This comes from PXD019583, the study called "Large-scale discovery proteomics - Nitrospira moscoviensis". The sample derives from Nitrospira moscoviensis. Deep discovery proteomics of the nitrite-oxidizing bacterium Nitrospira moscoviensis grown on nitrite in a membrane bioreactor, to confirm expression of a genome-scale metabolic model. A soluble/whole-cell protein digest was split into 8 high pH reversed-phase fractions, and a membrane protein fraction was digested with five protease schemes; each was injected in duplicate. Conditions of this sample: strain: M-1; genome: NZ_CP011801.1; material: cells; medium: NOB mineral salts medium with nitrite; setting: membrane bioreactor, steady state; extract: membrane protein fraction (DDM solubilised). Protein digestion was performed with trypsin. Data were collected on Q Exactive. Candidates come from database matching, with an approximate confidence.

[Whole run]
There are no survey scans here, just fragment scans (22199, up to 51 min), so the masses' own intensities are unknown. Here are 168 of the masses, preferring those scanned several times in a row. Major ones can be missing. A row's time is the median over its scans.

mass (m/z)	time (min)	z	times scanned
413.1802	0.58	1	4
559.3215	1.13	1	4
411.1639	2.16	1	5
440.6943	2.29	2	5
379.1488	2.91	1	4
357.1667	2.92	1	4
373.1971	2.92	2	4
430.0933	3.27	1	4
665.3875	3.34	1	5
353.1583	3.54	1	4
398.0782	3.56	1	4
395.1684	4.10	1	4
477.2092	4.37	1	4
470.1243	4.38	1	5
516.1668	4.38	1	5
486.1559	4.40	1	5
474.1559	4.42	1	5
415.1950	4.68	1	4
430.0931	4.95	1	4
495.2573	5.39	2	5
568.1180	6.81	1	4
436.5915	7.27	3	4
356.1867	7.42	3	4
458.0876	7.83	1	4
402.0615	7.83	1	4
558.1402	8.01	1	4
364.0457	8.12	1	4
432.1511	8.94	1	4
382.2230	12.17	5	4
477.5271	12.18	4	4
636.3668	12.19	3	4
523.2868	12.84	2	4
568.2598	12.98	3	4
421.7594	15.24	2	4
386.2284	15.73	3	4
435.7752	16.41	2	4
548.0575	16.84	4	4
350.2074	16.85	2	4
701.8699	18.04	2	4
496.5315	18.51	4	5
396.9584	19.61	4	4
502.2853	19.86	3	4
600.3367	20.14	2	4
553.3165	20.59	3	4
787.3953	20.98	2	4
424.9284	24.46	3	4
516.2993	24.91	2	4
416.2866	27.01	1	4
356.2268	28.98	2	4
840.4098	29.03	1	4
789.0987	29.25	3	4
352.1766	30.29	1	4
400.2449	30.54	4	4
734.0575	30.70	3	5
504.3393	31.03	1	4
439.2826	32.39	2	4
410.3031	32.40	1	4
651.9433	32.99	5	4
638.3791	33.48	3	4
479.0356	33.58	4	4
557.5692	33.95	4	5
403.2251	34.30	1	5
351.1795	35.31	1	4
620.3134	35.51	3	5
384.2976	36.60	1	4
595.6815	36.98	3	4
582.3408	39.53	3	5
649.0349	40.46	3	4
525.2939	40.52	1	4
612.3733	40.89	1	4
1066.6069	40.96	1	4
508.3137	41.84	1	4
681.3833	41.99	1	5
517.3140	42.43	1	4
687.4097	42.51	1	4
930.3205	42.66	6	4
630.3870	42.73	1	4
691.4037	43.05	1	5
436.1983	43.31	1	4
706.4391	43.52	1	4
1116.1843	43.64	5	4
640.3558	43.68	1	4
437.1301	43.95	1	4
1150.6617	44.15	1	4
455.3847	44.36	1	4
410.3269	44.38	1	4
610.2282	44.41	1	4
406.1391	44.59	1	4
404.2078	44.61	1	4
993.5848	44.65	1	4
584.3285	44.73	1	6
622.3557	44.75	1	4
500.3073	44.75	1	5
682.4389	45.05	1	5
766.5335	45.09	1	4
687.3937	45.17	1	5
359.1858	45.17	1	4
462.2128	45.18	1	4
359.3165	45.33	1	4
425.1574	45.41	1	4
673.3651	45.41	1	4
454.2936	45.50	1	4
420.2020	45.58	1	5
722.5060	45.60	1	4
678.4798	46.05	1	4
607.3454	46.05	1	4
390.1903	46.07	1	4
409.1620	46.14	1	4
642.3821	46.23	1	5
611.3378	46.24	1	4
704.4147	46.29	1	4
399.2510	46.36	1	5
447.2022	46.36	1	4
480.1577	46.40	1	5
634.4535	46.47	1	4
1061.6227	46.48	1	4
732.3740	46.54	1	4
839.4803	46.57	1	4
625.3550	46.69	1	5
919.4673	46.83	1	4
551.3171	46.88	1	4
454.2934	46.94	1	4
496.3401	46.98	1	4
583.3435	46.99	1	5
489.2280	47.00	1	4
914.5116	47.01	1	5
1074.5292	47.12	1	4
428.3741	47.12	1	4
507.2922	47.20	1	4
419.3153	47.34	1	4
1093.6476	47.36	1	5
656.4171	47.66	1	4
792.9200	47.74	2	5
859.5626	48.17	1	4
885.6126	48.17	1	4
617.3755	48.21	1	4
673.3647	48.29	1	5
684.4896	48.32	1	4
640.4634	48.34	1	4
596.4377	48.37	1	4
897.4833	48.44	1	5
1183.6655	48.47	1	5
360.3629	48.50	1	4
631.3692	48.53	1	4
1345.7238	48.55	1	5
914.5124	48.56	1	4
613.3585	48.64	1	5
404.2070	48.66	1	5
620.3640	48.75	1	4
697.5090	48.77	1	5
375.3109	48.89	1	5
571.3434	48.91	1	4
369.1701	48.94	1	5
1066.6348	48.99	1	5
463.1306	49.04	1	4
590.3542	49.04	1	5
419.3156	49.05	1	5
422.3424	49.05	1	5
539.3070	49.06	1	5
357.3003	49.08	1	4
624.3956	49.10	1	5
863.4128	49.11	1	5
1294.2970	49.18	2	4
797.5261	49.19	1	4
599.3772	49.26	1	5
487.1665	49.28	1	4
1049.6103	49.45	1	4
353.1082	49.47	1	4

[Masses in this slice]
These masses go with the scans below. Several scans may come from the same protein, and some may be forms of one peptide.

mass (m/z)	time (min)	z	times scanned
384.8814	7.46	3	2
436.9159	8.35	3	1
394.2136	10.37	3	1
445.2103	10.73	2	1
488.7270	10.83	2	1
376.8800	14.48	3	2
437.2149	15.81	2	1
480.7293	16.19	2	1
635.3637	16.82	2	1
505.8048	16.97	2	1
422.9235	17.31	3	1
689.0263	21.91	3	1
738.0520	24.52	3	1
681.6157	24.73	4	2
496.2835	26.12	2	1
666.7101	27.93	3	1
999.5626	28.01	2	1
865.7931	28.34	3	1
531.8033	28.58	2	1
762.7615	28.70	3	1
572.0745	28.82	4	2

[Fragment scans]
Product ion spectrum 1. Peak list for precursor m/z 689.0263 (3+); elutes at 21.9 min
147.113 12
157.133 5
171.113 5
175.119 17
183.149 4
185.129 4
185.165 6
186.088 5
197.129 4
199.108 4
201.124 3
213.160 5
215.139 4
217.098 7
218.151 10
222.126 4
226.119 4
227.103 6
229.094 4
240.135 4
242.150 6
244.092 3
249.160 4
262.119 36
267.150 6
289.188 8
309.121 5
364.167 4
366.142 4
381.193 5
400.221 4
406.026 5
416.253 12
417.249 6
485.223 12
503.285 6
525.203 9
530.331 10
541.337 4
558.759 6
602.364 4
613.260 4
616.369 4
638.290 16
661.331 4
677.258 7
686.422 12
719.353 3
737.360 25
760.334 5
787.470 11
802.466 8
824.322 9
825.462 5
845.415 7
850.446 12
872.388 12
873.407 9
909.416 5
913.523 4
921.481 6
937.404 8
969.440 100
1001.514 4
Candidate: SGGDHALVIAGDGQTGVLQAAK
Estimated probability: 99%
From: Large ribosomal subunit protein uL4 (rplD, A0A0K2G9L7)
Matched peaks: {"y(1)": 147.113, "y(2)": 218.151, "y(3)": 289.188, "y(4)": 417.249, "y(5)": 530.331, "y(7)": 686.422, "y(8)": 787.470, "b(6)": 525.203, "b(7)": 638.290, "b(8)": 737.360, "b(9)": 850.446, "b(10)": 921.481, "y(2)-NH3": 201.124, "y(4)-NH3": 400.221, "b(8)-H2O": 719.353, "int IAG": 242.150, "int AGD": 244.092}

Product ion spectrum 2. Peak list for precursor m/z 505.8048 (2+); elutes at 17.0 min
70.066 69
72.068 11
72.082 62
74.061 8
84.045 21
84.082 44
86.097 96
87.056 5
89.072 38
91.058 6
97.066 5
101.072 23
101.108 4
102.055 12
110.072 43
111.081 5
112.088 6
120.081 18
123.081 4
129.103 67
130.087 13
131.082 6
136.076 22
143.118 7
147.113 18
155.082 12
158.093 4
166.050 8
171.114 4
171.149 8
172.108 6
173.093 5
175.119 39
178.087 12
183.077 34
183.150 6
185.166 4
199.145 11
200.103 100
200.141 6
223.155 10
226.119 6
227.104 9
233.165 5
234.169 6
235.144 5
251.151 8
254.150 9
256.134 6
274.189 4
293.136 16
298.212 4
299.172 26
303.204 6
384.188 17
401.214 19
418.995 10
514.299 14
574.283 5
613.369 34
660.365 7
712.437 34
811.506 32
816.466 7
Candidate: AQVVVIPER
Estimated probability: 99%
From: Large ribosomal subunit protein uL4 (rplD, A0A0K2G9L7)
Matched peaks: {"y(1)": 175.119, "y(3)": 401.214, "y(4)": 514.299, "y(5)": 613.369, "y(6)": 712.437, "y(7)": 811.506, "b(2)": 200.103, "b(3)": 299.172, "y(1)-NH3": 158.093, "y(3)-NH3": 384.188, "b(2)-NH3": 183.077, "a(2)": 172.108, "int VV-CO": 171.149, "int VV": 199.145, "int PE": 227.104, "int VVV": 298.212, "Imm-P": 70.066, "Imm-V": 72.082, "Imm-E-H2O": 84.045, "Imm-L/I": 86.097, "Imm-Q": 101.072, "Imm-E": 102.055, "Imm-R-NH3": 112.088}

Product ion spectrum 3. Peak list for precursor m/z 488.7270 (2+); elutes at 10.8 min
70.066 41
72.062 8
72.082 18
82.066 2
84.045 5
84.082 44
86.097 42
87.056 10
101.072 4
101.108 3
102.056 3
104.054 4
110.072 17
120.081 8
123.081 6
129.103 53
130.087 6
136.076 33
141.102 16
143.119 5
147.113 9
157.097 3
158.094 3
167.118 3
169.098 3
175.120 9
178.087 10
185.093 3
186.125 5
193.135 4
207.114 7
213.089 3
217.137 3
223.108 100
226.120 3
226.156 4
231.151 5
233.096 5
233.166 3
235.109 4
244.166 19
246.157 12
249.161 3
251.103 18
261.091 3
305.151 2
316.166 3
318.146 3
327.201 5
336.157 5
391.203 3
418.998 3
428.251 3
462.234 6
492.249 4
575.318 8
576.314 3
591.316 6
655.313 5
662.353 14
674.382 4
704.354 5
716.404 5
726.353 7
Candidate: SYAYTM[Oxidation]PK
Estimated probability: 99%
From: Large ribosomal subunit protein uL4 (rplD, A0A0K2G9L7)
Matched peaks: {"y(1)": 147.113, "y(2)": 244.166, "y(3)": 391.203, "y(4)": 492.249, "y(5)": 655.313, "y(6)": 726.353, "b(2)": 251.103, "y(1)-H2O": 129.103, "y(1)-NH3": 130.087, "y(2)-H2O": 226.156, "y(3)-CH4SO": 327.201, "y(4)-CH4SO": 428.251, "y(5)-CH4SO": 591.316, "y(6)-CH4SO": 662.353, "a(2)": 223.108, "int AYT-H2O": 318.146, "int AYT": 336.157, "Imm-P": 70.066, "Imm-K-NH3": 84.082, "Imm-K": 101.108, "Imm-M": 104.054, "Imm-Y": 136.076}

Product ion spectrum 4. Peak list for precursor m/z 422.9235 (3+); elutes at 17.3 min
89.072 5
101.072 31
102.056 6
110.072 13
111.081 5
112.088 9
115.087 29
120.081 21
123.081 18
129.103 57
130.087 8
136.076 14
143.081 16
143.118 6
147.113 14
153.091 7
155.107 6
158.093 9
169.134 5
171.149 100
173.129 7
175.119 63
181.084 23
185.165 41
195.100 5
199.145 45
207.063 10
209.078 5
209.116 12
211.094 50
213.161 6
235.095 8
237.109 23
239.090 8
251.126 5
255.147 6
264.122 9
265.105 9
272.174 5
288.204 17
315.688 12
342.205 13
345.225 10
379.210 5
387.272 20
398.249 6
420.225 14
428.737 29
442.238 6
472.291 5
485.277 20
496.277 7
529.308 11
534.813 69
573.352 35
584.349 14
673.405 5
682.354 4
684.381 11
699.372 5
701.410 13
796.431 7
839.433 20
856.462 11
Candidate: VVVIPERELGR
Estimated probability: 98%
From: Large ribosomal subunit protein uL4 (rplD, A0A0K2G9L7)
Matched peaks: {"y(1)": 175.119, "y(3)": 345.225, "y(5)++": 315.688, "y(7)": 856.462, "y(7)++": 428.737, "y(8)++": 485.277, "y(9)++": 534.813, "y(10)++": 584.349, "b(2)": 199.145, "y(1)-NH3": 158.093, "y(7)-NH3": 839.433, "y(7)-NH3++": 420.225, "a(2)": 171.149, "int PERELG": 682.354, "Imm-E": 102.056, "Imm-R-NH3": 112.088}

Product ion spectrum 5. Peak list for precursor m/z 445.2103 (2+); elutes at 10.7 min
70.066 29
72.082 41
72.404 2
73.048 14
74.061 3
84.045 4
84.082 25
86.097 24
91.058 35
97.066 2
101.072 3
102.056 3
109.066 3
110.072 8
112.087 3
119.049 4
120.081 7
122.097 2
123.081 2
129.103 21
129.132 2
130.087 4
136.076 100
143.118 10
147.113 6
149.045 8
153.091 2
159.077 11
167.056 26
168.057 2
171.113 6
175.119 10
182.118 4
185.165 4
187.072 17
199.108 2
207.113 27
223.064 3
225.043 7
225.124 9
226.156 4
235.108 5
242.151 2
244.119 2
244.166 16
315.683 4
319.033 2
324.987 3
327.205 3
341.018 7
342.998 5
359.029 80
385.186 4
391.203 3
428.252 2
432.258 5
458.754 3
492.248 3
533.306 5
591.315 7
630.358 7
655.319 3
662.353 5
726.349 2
Against scan 3, this peptide measures about 87.03 Da lighter. The peaks in common include that scan's y(1), y(2), y(3), y(4), y(5) and y(6).
Candidate: YAYTM[Oxidation]PK
Estimated probability: 95%
From: Large ribosomal subunit protein uL4 (rplD, A0A0K2G9L7)
Matched peaks: {"y(1)": 147.113, "y(2)": 244.166, "y(3)": 391.203, "y(4)": 492.248, "y(5)": 655.319, "y(6)": 726.349, "b(2)": 235.108, "y(1)-H2O": 129.103, "y(1)-NH3": 130.087, "y(2)-H2O": 226.156, "y(3)-CH4SO": 327.205, "y(4)-CH4SO": 428.252, "y(5)-CH4SO": 591.315, "y(6)-CH4SO": 662.353, "a(2)": 207.113, "Imm-P": 70.066, "Imm-T": 74.061, "Imm-K-NH3": 84.082, "Imm-Y": 136.076}

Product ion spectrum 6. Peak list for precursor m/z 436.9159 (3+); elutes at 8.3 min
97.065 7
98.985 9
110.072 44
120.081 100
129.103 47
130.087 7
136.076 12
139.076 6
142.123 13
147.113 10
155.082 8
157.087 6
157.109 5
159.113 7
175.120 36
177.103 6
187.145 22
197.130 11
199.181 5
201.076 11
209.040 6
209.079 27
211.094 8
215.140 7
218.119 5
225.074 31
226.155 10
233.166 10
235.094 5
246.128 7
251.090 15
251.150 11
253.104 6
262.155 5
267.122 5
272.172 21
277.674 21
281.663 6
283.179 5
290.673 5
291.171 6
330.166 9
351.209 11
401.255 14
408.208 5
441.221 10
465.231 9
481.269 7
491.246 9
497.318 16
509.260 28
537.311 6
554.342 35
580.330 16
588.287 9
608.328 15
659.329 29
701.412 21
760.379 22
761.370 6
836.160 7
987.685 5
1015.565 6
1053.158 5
Candidate: RHGGTVFGPKPR
Estimated probability: 99%
From: Large ribosomal subunit protein uL4 (rplD, A0A0K2G9L7)
Matched peaks: {"y(1)": 175.120, "y(2)": 272.172, "y(4)": 497.318, "y(5)": 554.342, "y(5)++": 277.674, "y(6)": 701.412, "y(6)++": 351.209, "y(10)": 1015.565, "b(4)": 408.208, "b(5)": 509.260, "b(6)": 608.328, "y(1)-H2O": 157.109, "y(5)-NH3": 537.311, "b(2)-NH3++": 139.076, "b(5)-H2O": 491.246, "b(5)-H2O++": 246.128, "a(6)": 580.330, "int GP": 155.082, "int PK": 226.155, "int GPK": 283.179, "Imm-H": 110.072, "Imm-F": 120.081}

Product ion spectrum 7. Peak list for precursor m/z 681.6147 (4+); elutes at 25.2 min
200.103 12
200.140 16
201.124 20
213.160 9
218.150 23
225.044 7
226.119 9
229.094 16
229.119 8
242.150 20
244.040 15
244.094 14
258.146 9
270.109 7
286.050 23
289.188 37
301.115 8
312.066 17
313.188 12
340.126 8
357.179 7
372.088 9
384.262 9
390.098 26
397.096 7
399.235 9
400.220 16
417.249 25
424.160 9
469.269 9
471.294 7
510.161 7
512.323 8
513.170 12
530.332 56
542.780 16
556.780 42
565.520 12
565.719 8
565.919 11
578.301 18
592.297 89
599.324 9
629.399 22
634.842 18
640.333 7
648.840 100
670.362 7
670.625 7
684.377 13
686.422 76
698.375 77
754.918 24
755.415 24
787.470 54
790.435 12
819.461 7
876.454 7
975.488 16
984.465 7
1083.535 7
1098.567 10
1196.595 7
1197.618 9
Against scan 1, this peptide measures about 658.37 Da heavier. Recurring here: that scan's y(2), y(3), y(4), y(5), y(7) and y(8).
Candidate: KALAQFSGGDHALVIAGDGQTGVLQAAK
Estimated probability: 99%
From: Large ribosomal subunit protein uL4 (rplD, A0A0K2G9L7)
Matched peaks: {"y(2)": 218.150, "y(3)": 289.188, "y(4)": 417.249, "y(5)": 530.332, "y(6)": 629.399, "y(7)": 686.422, "y(8)": 787.470, "b(2)": 200.140, "b(4)": 384.262, "b(5)": 512.323, "b(10)": 975.488, "b(11)++": 556.780, "b(12)++": 592.297, "b(13)++": 648.840, "b(14)++": 698.375, "b(15)++": 754.918, "b(16)++": 790.435, "b(18)++": 876.454, "y(2)-NH3": 201.124, "y(4)-H2O": 399.235, "y(4)-NH3": 400.220, "y(13)-H2O": 1197.618, "b(13)-NH3++": 640.333, "int AQ": 200.103, "int LV": 213.160, "int LQ": 242.150, "int AGD": 244.094, "int TGV": 258.146, "int DGQ": 301.115, "int LAQ": 313.188, "int IAGD": 357.179, "b(15)++ iso1": 755.415}

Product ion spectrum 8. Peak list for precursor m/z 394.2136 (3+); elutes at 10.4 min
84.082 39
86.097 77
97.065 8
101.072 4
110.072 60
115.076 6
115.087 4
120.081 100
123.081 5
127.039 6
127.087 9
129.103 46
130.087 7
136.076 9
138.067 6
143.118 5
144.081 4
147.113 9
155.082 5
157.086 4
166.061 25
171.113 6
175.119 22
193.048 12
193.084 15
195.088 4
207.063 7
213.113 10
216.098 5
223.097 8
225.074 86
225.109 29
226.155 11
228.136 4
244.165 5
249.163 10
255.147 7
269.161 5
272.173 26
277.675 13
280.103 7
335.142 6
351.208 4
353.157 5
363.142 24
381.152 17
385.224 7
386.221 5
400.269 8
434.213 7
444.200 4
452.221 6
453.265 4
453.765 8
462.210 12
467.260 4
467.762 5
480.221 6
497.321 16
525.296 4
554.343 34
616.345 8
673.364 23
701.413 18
Against scan 6, this peptide measures about 128.11 Da lighter. Recurring here: that scan's y(1), y(2), y(4), y(5), y(5)++, y(6) and y(6)++. Shifted by that mass: scan 6's b(4) to 280.103 (b(3) here), b(5) to 381.152 (b(4) here), b(6) to 480.221 (b(5) here).
Candidate: [Formyl]-HGGTVFGPKPR
Estimated probability: 75%
From: Large ribosomal subunit protein uL4 (rplD, A0A0K2G9L7), if the peptide is right
Matched peaks: {"y(1)": 175.119, "y(2)": 272.173, "y(3)": 400.269, "y(4)": 497.321, "y(4)++": 249.163, "y(5)": 554.343, "y(5)++": 277.675, "y(6)": 701.413, "y(6)++": 351.208, "b(1)": 166.061, "b(3)": 280.103, "b(4)": 381.152, "b(5)": 480.221, "y(2)-NH3": 255.147, "y(5)-NH3++": 269.161, "b(4)-H2O": 363.142, "b(5)-H2O": 462.210, "a(1)": 138.067, "a(2)": 195.088, "a(4)": 353.157, "int GP-CO": 127.087, "int GP": 155.082, "int GGT": 216.098, "int PK": 226.155, "Imm-K-NH3": 84.082, "Imm-H": 110.072, "Imm-F": 120.081}

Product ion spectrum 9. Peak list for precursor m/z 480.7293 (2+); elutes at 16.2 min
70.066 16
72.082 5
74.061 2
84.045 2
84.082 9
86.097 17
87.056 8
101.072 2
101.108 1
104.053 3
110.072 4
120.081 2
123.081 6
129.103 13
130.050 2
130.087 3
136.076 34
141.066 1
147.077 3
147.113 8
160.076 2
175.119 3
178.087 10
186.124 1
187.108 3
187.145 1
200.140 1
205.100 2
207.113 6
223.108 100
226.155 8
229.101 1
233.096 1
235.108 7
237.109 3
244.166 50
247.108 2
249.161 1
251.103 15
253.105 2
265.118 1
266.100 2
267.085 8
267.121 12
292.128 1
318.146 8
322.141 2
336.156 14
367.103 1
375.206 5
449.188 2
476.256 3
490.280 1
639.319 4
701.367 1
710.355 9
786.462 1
Against scan 3, this peptide measures about 16.00 Da lighter. Shared peaks include that scan's b(2), y(1) and y(2). Shifted by that mass: scan 3's y(3) to 375.206, y(4) to 476.256, y(5) to 639.319, y(6) to 710.355.
Candidate: SYAYTMPK
Estimated probability: 99%
From: Large ribosomal subunit protein uL4 (rplD, A0A0K2G9L7)
Matched peaks: {"y(1)": 147.113, "y(2)": 244.166, "y(3)": 375.206, "y(4)": 476.256, "y(5)": 639.319, "y(6)": 710.355, "b(2)": 251.103, "b(3)": 322.141, "y(1)-H2O": 129.103, "y(1)-NH3": 130.087, "y(2)-H2O": 226.155, "b(2)-H2O": 233.096, "a(2)": 223.108, "int YA-CO": 207.113, "int MP": 229.101, "int YA": 235.108, "int YT-H2O": 247.108, "int YT": 265.118, "int AYT-H2O": 318.146, "int AYT": 336.156, "Imm-P": 70.066, "Imm-T": 74.061, "Imm-K-NH3": 84.082, "Imm-K": 101.108, "Imm-M": 104.053, "Imm-Y": 136.076}

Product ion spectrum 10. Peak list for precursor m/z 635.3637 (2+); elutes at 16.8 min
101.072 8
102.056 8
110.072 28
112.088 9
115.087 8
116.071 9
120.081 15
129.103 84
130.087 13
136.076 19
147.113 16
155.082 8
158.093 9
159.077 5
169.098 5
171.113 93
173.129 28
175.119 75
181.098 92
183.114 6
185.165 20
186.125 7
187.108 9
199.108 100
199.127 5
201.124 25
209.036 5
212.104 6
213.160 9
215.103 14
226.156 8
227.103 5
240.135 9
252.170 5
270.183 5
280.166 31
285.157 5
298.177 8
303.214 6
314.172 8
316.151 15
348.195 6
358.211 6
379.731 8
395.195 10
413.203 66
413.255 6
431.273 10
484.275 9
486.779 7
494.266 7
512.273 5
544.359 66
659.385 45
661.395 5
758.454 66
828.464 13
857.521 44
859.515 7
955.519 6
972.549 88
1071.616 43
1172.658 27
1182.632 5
Candidate: PTVDVVDLQKR
Estimated probability: 99%
From: Large ribosomal subunit protein uL4 (rplD, A0A0K2G9L7)
Matched peaks: {"y(1)": 175.119, "y(2)": 303.214, "y(3)": 431.273, "y(4)": 544.359, "y(5)": 659.385, "y(6)": 758.454, "y(6)++": 379.731, "y(7)": 857.521, "y(8)": 972.549, "y(8)++": 486.779, "y(9)": 1071.616, "y(10)": 1172.658, "b(2)": 199.108, "b(3)": 298.177, "b(4)": 413.203, "b(5)": 512.273, "y(1)-NH3": 158.093, "y(8)-NH3": 955.519, "b(2)-H2O": 181.098, "b(3)-H2O": 280.166, "b(4)-H2O": 395.195, "b(5)-H2O": 494.266, "a(2)": 171.113, "a(3)": 270.183, "a(5)": 484.275, "int TV-CO": 173.129, "int TV-H2O": 183.114, "int VD-CO": 187.108, "int TV": 201.124, "int VD": 215.103, "int VDV": 314.172, "int TVD": 316.151, "Imm-Q": 101.072, "Imm-R-NH3": 112.088}

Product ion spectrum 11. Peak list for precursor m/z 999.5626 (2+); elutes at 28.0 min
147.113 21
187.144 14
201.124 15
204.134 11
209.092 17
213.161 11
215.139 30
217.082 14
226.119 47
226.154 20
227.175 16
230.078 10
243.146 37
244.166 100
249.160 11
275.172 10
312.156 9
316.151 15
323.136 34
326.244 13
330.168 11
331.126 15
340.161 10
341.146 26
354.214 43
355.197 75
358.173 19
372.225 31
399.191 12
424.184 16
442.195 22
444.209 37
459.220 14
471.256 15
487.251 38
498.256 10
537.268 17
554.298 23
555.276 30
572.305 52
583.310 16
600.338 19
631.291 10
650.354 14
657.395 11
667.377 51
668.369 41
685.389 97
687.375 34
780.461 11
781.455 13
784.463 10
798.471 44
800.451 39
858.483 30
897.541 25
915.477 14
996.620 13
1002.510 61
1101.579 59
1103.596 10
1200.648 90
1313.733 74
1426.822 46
Candidate: LTDNKLIVVSDLSLDQPK
Estimated probability: 99%
From: Large ribosomal subunit protein uL4 (rplD, A0A0K2G9L7)
Matched peaks: {"y(1)": 147.113, "y(2)": 244.166, "y(3)": 372.225, "y(4)": 487.251, "y(5)": 600.338, "y(6)": 687.375, "y(7)": 800.451, "y(8)": 915.477, "y(9)": 1002.510, "y(10)": 1101.579, "y(11)": 1200.648, "y(12)": 1313.733, "y(13)": 1426.822, "b(2)": 215.139, "b(3)": 330.168, "b(4)": 444.209, "b(5)": 572.305, "b(6)": 685.389, "b(7)": 798.471, "b(8)": 897.541, "y(2)-H2O": 226.154, "y(3)-H2O": 354.214, "y(3)-NH3": 355.197, "y(5)-NH3": 583.310, "b(3)-H2O": 312.156, "b(5)-H2O": 554.298, "b(5)-NH3": 555.276, "b(6)-H2O": 667.377, "b(7)-H2O": 780.461, "a(2)": 187.144, "a(6)": 657.395, "int LS": 201.124, "int IV": 213.161, "int TD": 217.082, "int QP": 226.119, "int LI": 227.175, "int DN": 230.078, "int NK": 243.146, "int SDL": 316.151, "int LIV": 326.244, "int TDN": 331.126, "int DQP": 341.146, "int DNK": 358.173, "int TDNK": 459.220, "int DNKL": 471.256}

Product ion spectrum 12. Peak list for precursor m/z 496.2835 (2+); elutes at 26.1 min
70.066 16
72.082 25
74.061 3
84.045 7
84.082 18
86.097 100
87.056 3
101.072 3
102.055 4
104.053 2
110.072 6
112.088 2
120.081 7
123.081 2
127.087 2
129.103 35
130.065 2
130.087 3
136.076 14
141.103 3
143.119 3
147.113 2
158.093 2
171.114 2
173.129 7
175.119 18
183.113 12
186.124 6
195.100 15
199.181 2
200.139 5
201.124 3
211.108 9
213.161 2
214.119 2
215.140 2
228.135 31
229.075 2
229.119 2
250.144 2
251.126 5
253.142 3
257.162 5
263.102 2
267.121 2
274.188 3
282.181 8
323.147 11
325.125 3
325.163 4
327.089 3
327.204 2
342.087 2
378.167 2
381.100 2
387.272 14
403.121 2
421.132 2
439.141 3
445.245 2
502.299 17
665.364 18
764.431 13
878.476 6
Candidate: LNVYDIVR
Estimated probability: 99%
From: Large ribosomal subunit protein uL4 (rplD, A0A0K2G9L7)
Matched peaks: {"y(1)": 175.119, "y(2)": 274.188, "y(3)": 387.272, "y(4)": 502.299, "y(5)": 665.364, "y(6)": 764.431, "y(7)": 878.476, "b(2)": 228.135, "b(3)": 327.204, "y(1)-NH3": 158.093, "y(2)-NH3": 257.162, "b(2)-NH3": 211.108, "a(2)": 200.139, "int NV-CO": 186.124, "int DI-CO": 201.124, "int IV": 213.161, "int NV": 214.119, "int DI": 229.119, "int VYD": 378.167, "Imm-V": 72.082, "Imm-L/I": 86.097, "Imm-N": 87.056, "Imm-R-NH3": 112.088, "Imm-Y": 136.076}

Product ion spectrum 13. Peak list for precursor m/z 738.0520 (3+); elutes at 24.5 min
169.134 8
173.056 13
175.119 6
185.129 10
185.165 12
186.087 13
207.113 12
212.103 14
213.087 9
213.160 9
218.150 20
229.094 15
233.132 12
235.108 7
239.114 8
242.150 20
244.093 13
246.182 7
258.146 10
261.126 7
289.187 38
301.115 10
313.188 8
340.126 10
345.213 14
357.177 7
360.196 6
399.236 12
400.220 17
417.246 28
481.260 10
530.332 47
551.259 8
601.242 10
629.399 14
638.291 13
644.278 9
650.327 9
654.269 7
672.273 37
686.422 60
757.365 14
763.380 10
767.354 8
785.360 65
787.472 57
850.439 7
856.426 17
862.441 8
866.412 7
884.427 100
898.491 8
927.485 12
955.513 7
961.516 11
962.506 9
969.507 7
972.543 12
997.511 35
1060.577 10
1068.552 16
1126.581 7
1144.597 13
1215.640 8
Relative to scan 1, the neutral mass is about 147.08 Da heavier. Shared peaks include scan 1's y(2), y(3), y(4), y(5), y(7) and y(8). Shifted by that mass: scan 1's b(6) to 672.273 (b(7) here), b(7) to 785.360 (b(8) here), b(8) to 884.427 (b(9) here), b(9) to 997.511 (b(10) here), b(10) to 1068.552 (b(11) here).
Candidate: FSGGDHALVIAGDGQTGVLQAAK
Estimated probability: 99%
From: Large ribosomal subunit protein uL4 (rplD, A0A0K2G9L7)
Matched peaks: {"y(2)": 218.150, "y(3)": 289.187, "y(4)": 417.246, "y(5)": 530.332, "y(6)": 629.399, "y(7)": 686.422, "y(8)": 787.472, "y(10)": 972.543, "y(12)": 1144.597, "y(13)": 1215.640, "b(2)": 235.108, "b(6)": 601.242, "b(7)": 672.273, "b(8)": 785.360, "b(9)": 884.427, "b(10)": 997.511, "b(11)": 1068.552, "y(4)-H2O": 399.236, "y(4)-NH3": 400.220, "y(12)-H2O": 1126.581, "b(7)-H2O": 654.269, "b(8)-H2O": 767.354, "b(9)-H2O": 866.412, "a(2)": 207.113, "a(7)": 644.278, "a(8)": 757.365, "int GD": 173.056, "int AL": 185.129, "int LV-CO": 185.165, "int GQ": 186.087, "int LV": 213.160, "int LQ": 242.150, "int AGD": 244.093, "int TGV": 258.146, "int DGQ": 301.115, "int LQA": 313.188, "int IAGD": 357.177}

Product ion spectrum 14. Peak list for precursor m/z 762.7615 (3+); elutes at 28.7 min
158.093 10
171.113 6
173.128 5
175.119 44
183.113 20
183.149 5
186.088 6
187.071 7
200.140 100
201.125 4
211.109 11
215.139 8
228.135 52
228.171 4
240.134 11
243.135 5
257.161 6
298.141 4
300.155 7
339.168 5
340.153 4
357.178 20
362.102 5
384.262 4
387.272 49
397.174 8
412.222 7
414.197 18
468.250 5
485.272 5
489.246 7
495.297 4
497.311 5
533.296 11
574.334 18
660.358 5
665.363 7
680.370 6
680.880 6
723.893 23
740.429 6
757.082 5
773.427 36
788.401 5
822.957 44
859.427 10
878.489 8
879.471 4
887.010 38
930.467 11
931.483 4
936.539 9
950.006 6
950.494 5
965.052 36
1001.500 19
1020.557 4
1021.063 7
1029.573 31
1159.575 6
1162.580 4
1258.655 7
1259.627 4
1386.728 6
Candidate: NLEGVKVVSPDRLNVYDIVR with an M+1 precursor
Estimated probability: 99%
From: Large ribosomal subunit protein uL4 (rplD, A0A0K2G9L7)
Matched peaks: {"y(1)": 175.119, "y(3)": 387.272, "y(5)": 665.363, "y(9)++": 574.334, "y(11)++": 680.370, "y(12)++": 723.893, "y(13)++": 773.427, "y(14)++": 822.957, "y(15)++": 887.010, "y(16)++": 936.539, "y(17)++": 965.052, "y(18)++": 1029.573, "b(2)": 228.135, "b(3)": 357.178, "b(4)": 414.197, "b(7)": 740.429, "b(17)++": 950.006, "y(1)-NH3": 158.093, "y(2)-NH3": 257.161, "y(4)-NH3": 485.272, "y(18)-H2O++": 1020.557, "y(18)-NH3++": 1021.063, "b(2)-NH3": 211.109, "b(3)-H2O": 339.168, "b(3)-NH3": 340.153, "b(4)-NH3": 397.174, "a(2)": 200.140, "int EG": 187.071, "int LE-CO": 215.139, "int VK": 228.171, "int LE": 243.135, "int LEG": 300.155, "int GVKV": 384.262}

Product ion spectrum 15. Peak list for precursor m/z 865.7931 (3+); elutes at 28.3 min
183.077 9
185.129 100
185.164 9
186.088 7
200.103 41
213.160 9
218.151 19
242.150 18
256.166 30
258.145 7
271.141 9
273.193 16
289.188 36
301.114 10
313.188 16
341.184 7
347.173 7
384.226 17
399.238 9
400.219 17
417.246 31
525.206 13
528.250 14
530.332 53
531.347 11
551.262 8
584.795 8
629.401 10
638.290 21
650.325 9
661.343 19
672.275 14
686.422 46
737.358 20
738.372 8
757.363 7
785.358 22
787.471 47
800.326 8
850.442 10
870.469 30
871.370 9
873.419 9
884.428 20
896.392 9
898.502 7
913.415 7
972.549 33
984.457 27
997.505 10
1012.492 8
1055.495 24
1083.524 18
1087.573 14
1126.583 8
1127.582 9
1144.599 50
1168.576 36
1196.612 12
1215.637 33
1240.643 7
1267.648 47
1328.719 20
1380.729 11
Against scan 7, the neutral mass is about 128.07 Da lighter. Shared peaks include scan 7's y(2), y(3), y(4), y(5), y(6), y(7) and y(8). Shifted by that mass, divided by the ion's charge: scan 7's b(12)++ to 528.250 (b(11)++ here), b(13)++ to 584.795 (b(12)++ here).
Candidate: ALAQFSGGDHALVIAGDGQTGVLQAAK
Estimated probability: 99%
From: Large ribosomal subunit protein uL4 (rplD, A0A0K2G9L7)
Matched peaks: {"y(2)": 218.151, "y(3)": 289.188, "y(4)": 417.246, "y(5)": 530.332, "y(6)": 629.401, "y(7)": 686.422, "y(8)": 787.471, "y(10)": 972.549, "y(11)": 1087.573, "y(12)": 1144.599, "y(13)": 1215.637, "y(14)": 1328.719, "b(2)": 185.129, "b(3)": 256.166, "b(4)": 384.226, "b(10)": 984.457, "b(11)": 1055.495, "b(11)++": 528.250, "b(12)": 1168.576, "b(12)++": 584.795, "b(13)": 1267.648, "b(14)": 1380.729, "y(4)-H2O": 399.238, "y(4)-NH3": 400.219, "y(9)-NH3": 898.502, "y(12)-H2O": 1126.583, "y(12)-NH3": 1127.582, "int LV-CO": 185.164, "int GQ": 186.088, "int AQ": 200.103, "int LV": 213.160, "int LQ": 242.150, "int TGV": 258.145, "int QAA": 271.141, "int DGQ": 301.114, "int LAQ": 313.188, "int AQF": 347.173}

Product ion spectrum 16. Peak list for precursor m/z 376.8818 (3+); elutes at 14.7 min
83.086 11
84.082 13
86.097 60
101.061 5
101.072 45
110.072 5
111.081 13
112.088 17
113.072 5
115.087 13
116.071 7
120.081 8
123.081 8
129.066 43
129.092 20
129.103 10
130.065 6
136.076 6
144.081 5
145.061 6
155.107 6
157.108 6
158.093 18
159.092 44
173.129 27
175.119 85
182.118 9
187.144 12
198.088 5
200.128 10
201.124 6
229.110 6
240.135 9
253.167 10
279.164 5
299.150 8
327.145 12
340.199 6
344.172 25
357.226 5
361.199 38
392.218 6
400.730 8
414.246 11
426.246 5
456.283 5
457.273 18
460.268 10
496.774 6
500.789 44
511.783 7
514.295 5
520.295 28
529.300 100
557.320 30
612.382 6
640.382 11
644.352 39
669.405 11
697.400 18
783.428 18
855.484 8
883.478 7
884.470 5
Candidate: AGSLRSPVWR
Estimated probability: 99%
From: Large ribosomal subunit protein uL4 (rplD, A0A0K2G9L7)
Matched peaks: {"y(1)": 175.119, "y(2)": 361.199, "y(3)": 460.268, "y(4)": 557.320, "y(4)++": 279.164, "y(5)": 644.352, "y(6)++": 400.730, "y(7)++": 457.273, "y(8)++": 500.789, "y(9)++": 529.300, "b(2)": 129.066, "y(1)-H2O": 157.108, "y(1)-NH3": 158.093, "y(2)-NH3": 344.172, "y(6)-NH3": 783.428, "y(6)-NH3++": 392.218, "y(9)-H2O++": 520.295, "b(3)-H2O": 198.088, "a(2)": 101.072, "int GS": 145.061, "int SL-CO": 173.129, "int SL": 201.124, "int SLR": 357.226, "int GSLR": 414.246, "Imm-L/I": 86.097, "Imm-R-NH3": 112.088, "Imm-W": 159.092}

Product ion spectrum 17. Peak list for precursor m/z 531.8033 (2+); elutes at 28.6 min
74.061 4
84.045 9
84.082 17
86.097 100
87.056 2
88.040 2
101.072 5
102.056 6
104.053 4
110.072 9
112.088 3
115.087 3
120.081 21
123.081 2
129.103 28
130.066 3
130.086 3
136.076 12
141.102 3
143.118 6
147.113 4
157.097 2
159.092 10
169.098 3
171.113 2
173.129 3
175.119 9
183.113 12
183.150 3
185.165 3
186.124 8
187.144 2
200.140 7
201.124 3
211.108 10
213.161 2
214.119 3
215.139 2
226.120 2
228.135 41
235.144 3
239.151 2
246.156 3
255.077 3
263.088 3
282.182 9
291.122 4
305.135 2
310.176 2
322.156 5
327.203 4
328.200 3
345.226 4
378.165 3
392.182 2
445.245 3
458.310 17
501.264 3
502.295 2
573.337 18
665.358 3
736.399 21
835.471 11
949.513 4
Relative to scan 12, the neutral mass is about 71.04 Da heavier. Recurring here: scan 12's b(2) and b(3). Shifted by that mass: scan 12's y(1) to 246.156 (y(2) here), y(2) to 345.226 (y(3) here), y(3) to 458.310 (y(4) here), y(4) to 573.337 (y(5) here), y(5) to 736.399 (y(6) here).
Candidate: LNVYDIVRA
Estimated probability: 99%
From: Large ribosomal subunit protein uL4 (rplD, A0A0K2G9L7)
Matched peaks: {"y(2)": 246.156, "y(3)": 345.226, "y(4)": 458.310, "y(5)": 573.337, "y(6)": 736.399, "y(7)": 835.471, "y(8)": 949.513, "b(2)": 228.135, "b(3)": 327.203, "y(3)-NH3": 328.200, "b(2)-NH3": 211.108, "b(3)-NH3": 310.176, "a(2)": 200.140, "int IV-CO": 185.165, "int NV-CO": 186.124, "int IV": 213.161, "int NV": 214.119, "int VYD": 378.165, "int YDI": 392.182, "Imm-L/I": 86.097, "Imm-N": 87.056, "Imm-D": 88.040, "Imm-R-NH3": 112.088, "Imm-Y": 136.076}

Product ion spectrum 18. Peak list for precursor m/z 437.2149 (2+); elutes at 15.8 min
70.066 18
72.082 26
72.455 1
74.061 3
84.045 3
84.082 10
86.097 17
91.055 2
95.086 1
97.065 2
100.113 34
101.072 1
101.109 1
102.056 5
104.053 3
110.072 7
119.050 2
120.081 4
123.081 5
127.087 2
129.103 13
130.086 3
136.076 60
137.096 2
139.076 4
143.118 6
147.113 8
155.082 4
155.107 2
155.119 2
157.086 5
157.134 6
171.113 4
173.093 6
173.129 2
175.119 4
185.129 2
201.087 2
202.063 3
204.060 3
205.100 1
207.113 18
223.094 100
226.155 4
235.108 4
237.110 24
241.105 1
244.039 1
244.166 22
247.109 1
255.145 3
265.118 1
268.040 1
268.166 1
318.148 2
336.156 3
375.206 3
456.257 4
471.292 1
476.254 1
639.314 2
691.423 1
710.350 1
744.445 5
Against scan 5, this peptide measures about 15.99 Da lighter. Shared peaks include scan 5's b(2), y(1) and y(2). Shifted by that mass: scan 5's y(3) to 375.206, y(4) to 476.254, y(5) to 639.314, y(6) to 710.350.
Candidate: YAYTMPK
Estimated probability: 95%
From: Large ribosomal subunit protein uL4 (rplD, A0A0K2G9L7)
Matched peaks: {"y(1)": 147.113, "y(2)": 244.166, "y(3)": 375.206, "y(4)": 476.254, "y(5)": 639.314, "y(6)": 710.350, "b(2)": 235.108, "y(1)-H2O": 129.103, "y(1)-NH3": 130.086, "y(2)-H2O": 226.155, "a(2)": 207.113, "int AYT-H2O": 318.148, "int AYT": 336.156, "Imm-P": 70.066, "Imm-T": 74.061, "Imm-K-NH3": 84.082, "Imm-K": 101.109, "Imm-M": 104.053, "Imm-Y": 136.076}

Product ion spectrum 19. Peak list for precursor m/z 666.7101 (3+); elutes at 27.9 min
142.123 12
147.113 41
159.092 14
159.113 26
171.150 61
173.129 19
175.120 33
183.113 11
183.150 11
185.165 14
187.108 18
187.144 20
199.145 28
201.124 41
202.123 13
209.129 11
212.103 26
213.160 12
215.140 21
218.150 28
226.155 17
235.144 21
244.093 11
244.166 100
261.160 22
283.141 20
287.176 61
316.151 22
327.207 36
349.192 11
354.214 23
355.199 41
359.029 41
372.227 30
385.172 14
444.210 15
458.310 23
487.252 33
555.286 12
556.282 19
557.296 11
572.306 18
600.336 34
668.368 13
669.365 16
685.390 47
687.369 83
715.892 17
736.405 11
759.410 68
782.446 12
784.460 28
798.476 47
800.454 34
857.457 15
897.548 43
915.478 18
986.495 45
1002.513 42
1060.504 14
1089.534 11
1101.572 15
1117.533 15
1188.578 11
Same neutral mass as scan 11, in a different charge state and at about the same time. Shared peaks include that scan's y(3), y(4), y(5), y(6), y(7), y(8), y(9) and y(10).
Candidate: LTDNKLIVVSDLSLDQPK
Estimated probability: 99%
From: Large ribosomal subunit protein uL4 (rplD, A0A0K2G9L7)
Matched peaks: {"y(1)": 147.113, "y(2)": 244.166, "y(3)": 372.227, "y(4)": 487.252, "y(5)": 600.336, "y(6)": 687.369, "y(7)": 800.454, "y(8)": 915.478, "y(9)": 1002.513, "y(10)": 1101.572, "b(2)": 215.140, "b(4)": 444.210, "b(5)": 572.306, "b(6)": 685.390, "b(7)": 798.476, "b(8)": 897.548, "y(2)-H2O": 226.155, "y(3)-H2O": 354.214, "y(3)-NH3": 355.199, "y(6)-H2O": 669.365, "y(7)-H2O": 782.446, "b(6)-NH3": 668.368, "a(2)": 187.144, "int VS-CO": 159.113, "int VV-CO": 171.150, "int LS-CO": 173.129, "int LS-H2O": 183.113, "int IV-CO": 185.165, "int VS": 187.108, "int VV": 199.145, "int LS": 201.124, "int IV": 213.160, "int DQ": 244.093, "int SDL": 316.151}

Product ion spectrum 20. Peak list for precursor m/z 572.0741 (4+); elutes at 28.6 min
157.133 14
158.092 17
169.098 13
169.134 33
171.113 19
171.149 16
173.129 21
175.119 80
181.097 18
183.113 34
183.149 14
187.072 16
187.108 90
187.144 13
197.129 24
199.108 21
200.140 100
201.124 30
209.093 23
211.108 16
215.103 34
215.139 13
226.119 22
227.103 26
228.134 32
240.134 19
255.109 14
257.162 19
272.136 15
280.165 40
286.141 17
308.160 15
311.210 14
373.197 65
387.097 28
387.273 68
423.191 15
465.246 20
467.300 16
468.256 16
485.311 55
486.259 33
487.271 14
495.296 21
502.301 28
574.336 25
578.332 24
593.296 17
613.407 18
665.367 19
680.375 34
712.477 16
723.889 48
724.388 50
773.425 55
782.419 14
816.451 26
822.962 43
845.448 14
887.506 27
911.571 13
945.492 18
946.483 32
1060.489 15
Relative to scan 12, this peptide measures about 1293.71 Da heavier. The peaks in common include that scan's y(1), y(3), y(4) and y(5).
Candidate: NLEGVKVVSPDRLNVYDIVR
Estimated probability: 99%
From: Large ribosomal subunit protein uL4 (rplD, A0A0K2G9L7)
Matched peaks: {"y(1)": 175.119, "y(3)": 387.273, "y(4)": 502.301, "y(5)": 665.367, "y(9)++": 574.336, "y(11)++": 680.375, "y(12)++": 723.889, "y(13)++": 773.425, "y(14)++": 822.962, "b(2)": 228.134, "y(1)-NH3": 158.092, "y(2)-NH3": 257.162, "b(2)-NH3": 211.108, "a(2)": 200.140, "int EGV": 286.141, "y(12)++ iso1": 724.388}

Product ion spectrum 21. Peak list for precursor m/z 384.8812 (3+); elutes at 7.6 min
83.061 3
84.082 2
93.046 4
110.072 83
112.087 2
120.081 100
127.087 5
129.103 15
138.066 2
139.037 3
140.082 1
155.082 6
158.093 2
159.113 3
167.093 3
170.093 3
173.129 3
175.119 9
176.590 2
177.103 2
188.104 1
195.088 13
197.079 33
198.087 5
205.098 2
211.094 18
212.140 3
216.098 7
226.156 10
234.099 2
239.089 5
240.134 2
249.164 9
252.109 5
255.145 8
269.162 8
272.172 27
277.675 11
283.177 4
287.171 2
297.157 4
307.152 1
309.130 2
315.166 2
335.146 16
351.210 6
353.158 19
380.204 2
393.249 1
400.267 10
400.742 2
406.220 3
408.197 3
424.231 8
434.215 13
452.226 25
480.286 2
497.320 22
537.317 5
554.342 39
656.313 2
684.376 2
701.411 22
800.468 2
Against scan 6, the neutral mass is about 156.10 Da lighter. Recurring here: scan 6's y(1), y(2), y(4), y(5), y(5)++, y(6) and y(6)++. Shifted by that mass: scan 6's b(4) to 252.109 (b(3) here), b(5) to 353.158 (b(4) here), b(6) to 452.226 (b(5) here).
Candidate: HGGTVFGPKPR
Estimated probability: 99%
From: Large ribosomal subunit protein uL4 (rplD, A0A0K2G9L7)
Matched peaks: {"y(1)": 175.119, "y(2)": 272.172, "y(3)": 400.267, "y(4)": 497.320, "y(4)++": 249.164, "y(5)": 554.342, "y(5)++": 277.675, "y(6)": 701.411, "y(6)++": 351.210, "y(7)++": 400.742, "b(2)": 195.088, "b(3)": 252.109, "b(4)": 353.158, "b(5)": 452.226, "b(7)": 656.313, "y(1)-NH3": 158.093, "y(2)-NH3": 255.145, "y(5)-NH3": 537.317, "y(5)-NH3++": 269.162, "b(3)-H2O": 234.099, "b(4)-H2O": 335.146, "b(5)-H2O": 434.215, "a(2)": 167.093, "a(5)": 424.231, "int GP-CO": 127.087, "int GP": 155.082, "int FG-CO": 177.103, "int GGT-H2O": 198.087, "int FG": 205.098, "int GGT": 216.098, "int PK": 226.156, "int GPK": 283.177, "int GGTV": 315.166, "Imm-K-NH3": 84.082, "Imm-H": 110.072, "Imm-R-NH3": 112.087, "Imm-F": 120.081}

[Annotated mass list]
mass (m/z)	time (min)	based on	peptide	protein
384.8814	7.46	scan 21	HGGTVFGPKPR	rplD
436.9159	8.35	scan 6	RHGGTVFGPKPR	rplD
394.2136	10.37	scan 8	[Formyl]-HGGTVFGPKPR (uncertain)	rplD, if the peptide is right
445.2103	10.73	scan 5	YAYTM[Oxidation]PK	rplD
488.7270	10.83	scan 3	SYAYTM[Oxidation]PK	rplD
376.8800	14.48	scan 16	AGSLRSPVWR	rplD
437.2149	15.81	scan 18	YAYTMPK	rplD
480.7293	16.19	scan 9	SYAYTMPK	rplD
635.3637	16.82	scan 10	PTVDVVDLQKR	rplD
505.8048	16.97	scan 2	AQVVVIPER	rplD
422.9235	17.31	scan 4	VVVIPERELGR	rplD
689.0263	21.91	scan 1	SGGDHALVIAGDGQTGVLQAAK	rplD
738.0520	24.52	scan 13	FSGGDHALVIAGDGQTGVLQAAK	rplD
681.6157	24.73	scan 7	KALAQFSGGDHALVIAGDGQTGVLQAAK	rplD
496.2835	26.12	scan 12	LNVYDIVR	rplD
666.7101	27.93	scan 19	LTDNKLIVVSDLSLDQPK	rplD
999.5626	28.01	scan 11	LTDNKLIVVSDLSLDQPK	rplD
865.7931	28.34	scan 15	ALAQFSGGDHALVIAGDGQTGVLQAAK	rplD
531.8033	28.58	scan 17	LNVYDIVRA	rplD
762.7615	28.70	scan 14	NLEGVKVVSPDRLNVYDIVR with an M+1 precursor	rplD
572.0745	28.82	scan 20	NLEGVKVVSPDRLNVYDIVR	rplD

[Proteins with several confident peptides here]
- Scans 1, 2, 3, 4, 5, 6, 7, 9, 10, 11, 12, 13, 14, 15, 16, 17, 18, 19, 20 and 21: 16 peptides of Large ribosomal subunit protein uL4 (rplD, A0A0K2G9L7). These scans cover residues 2-12, 75-103, 118-135 and 141-201 of its 207 residues. Scan 8 may belong here too.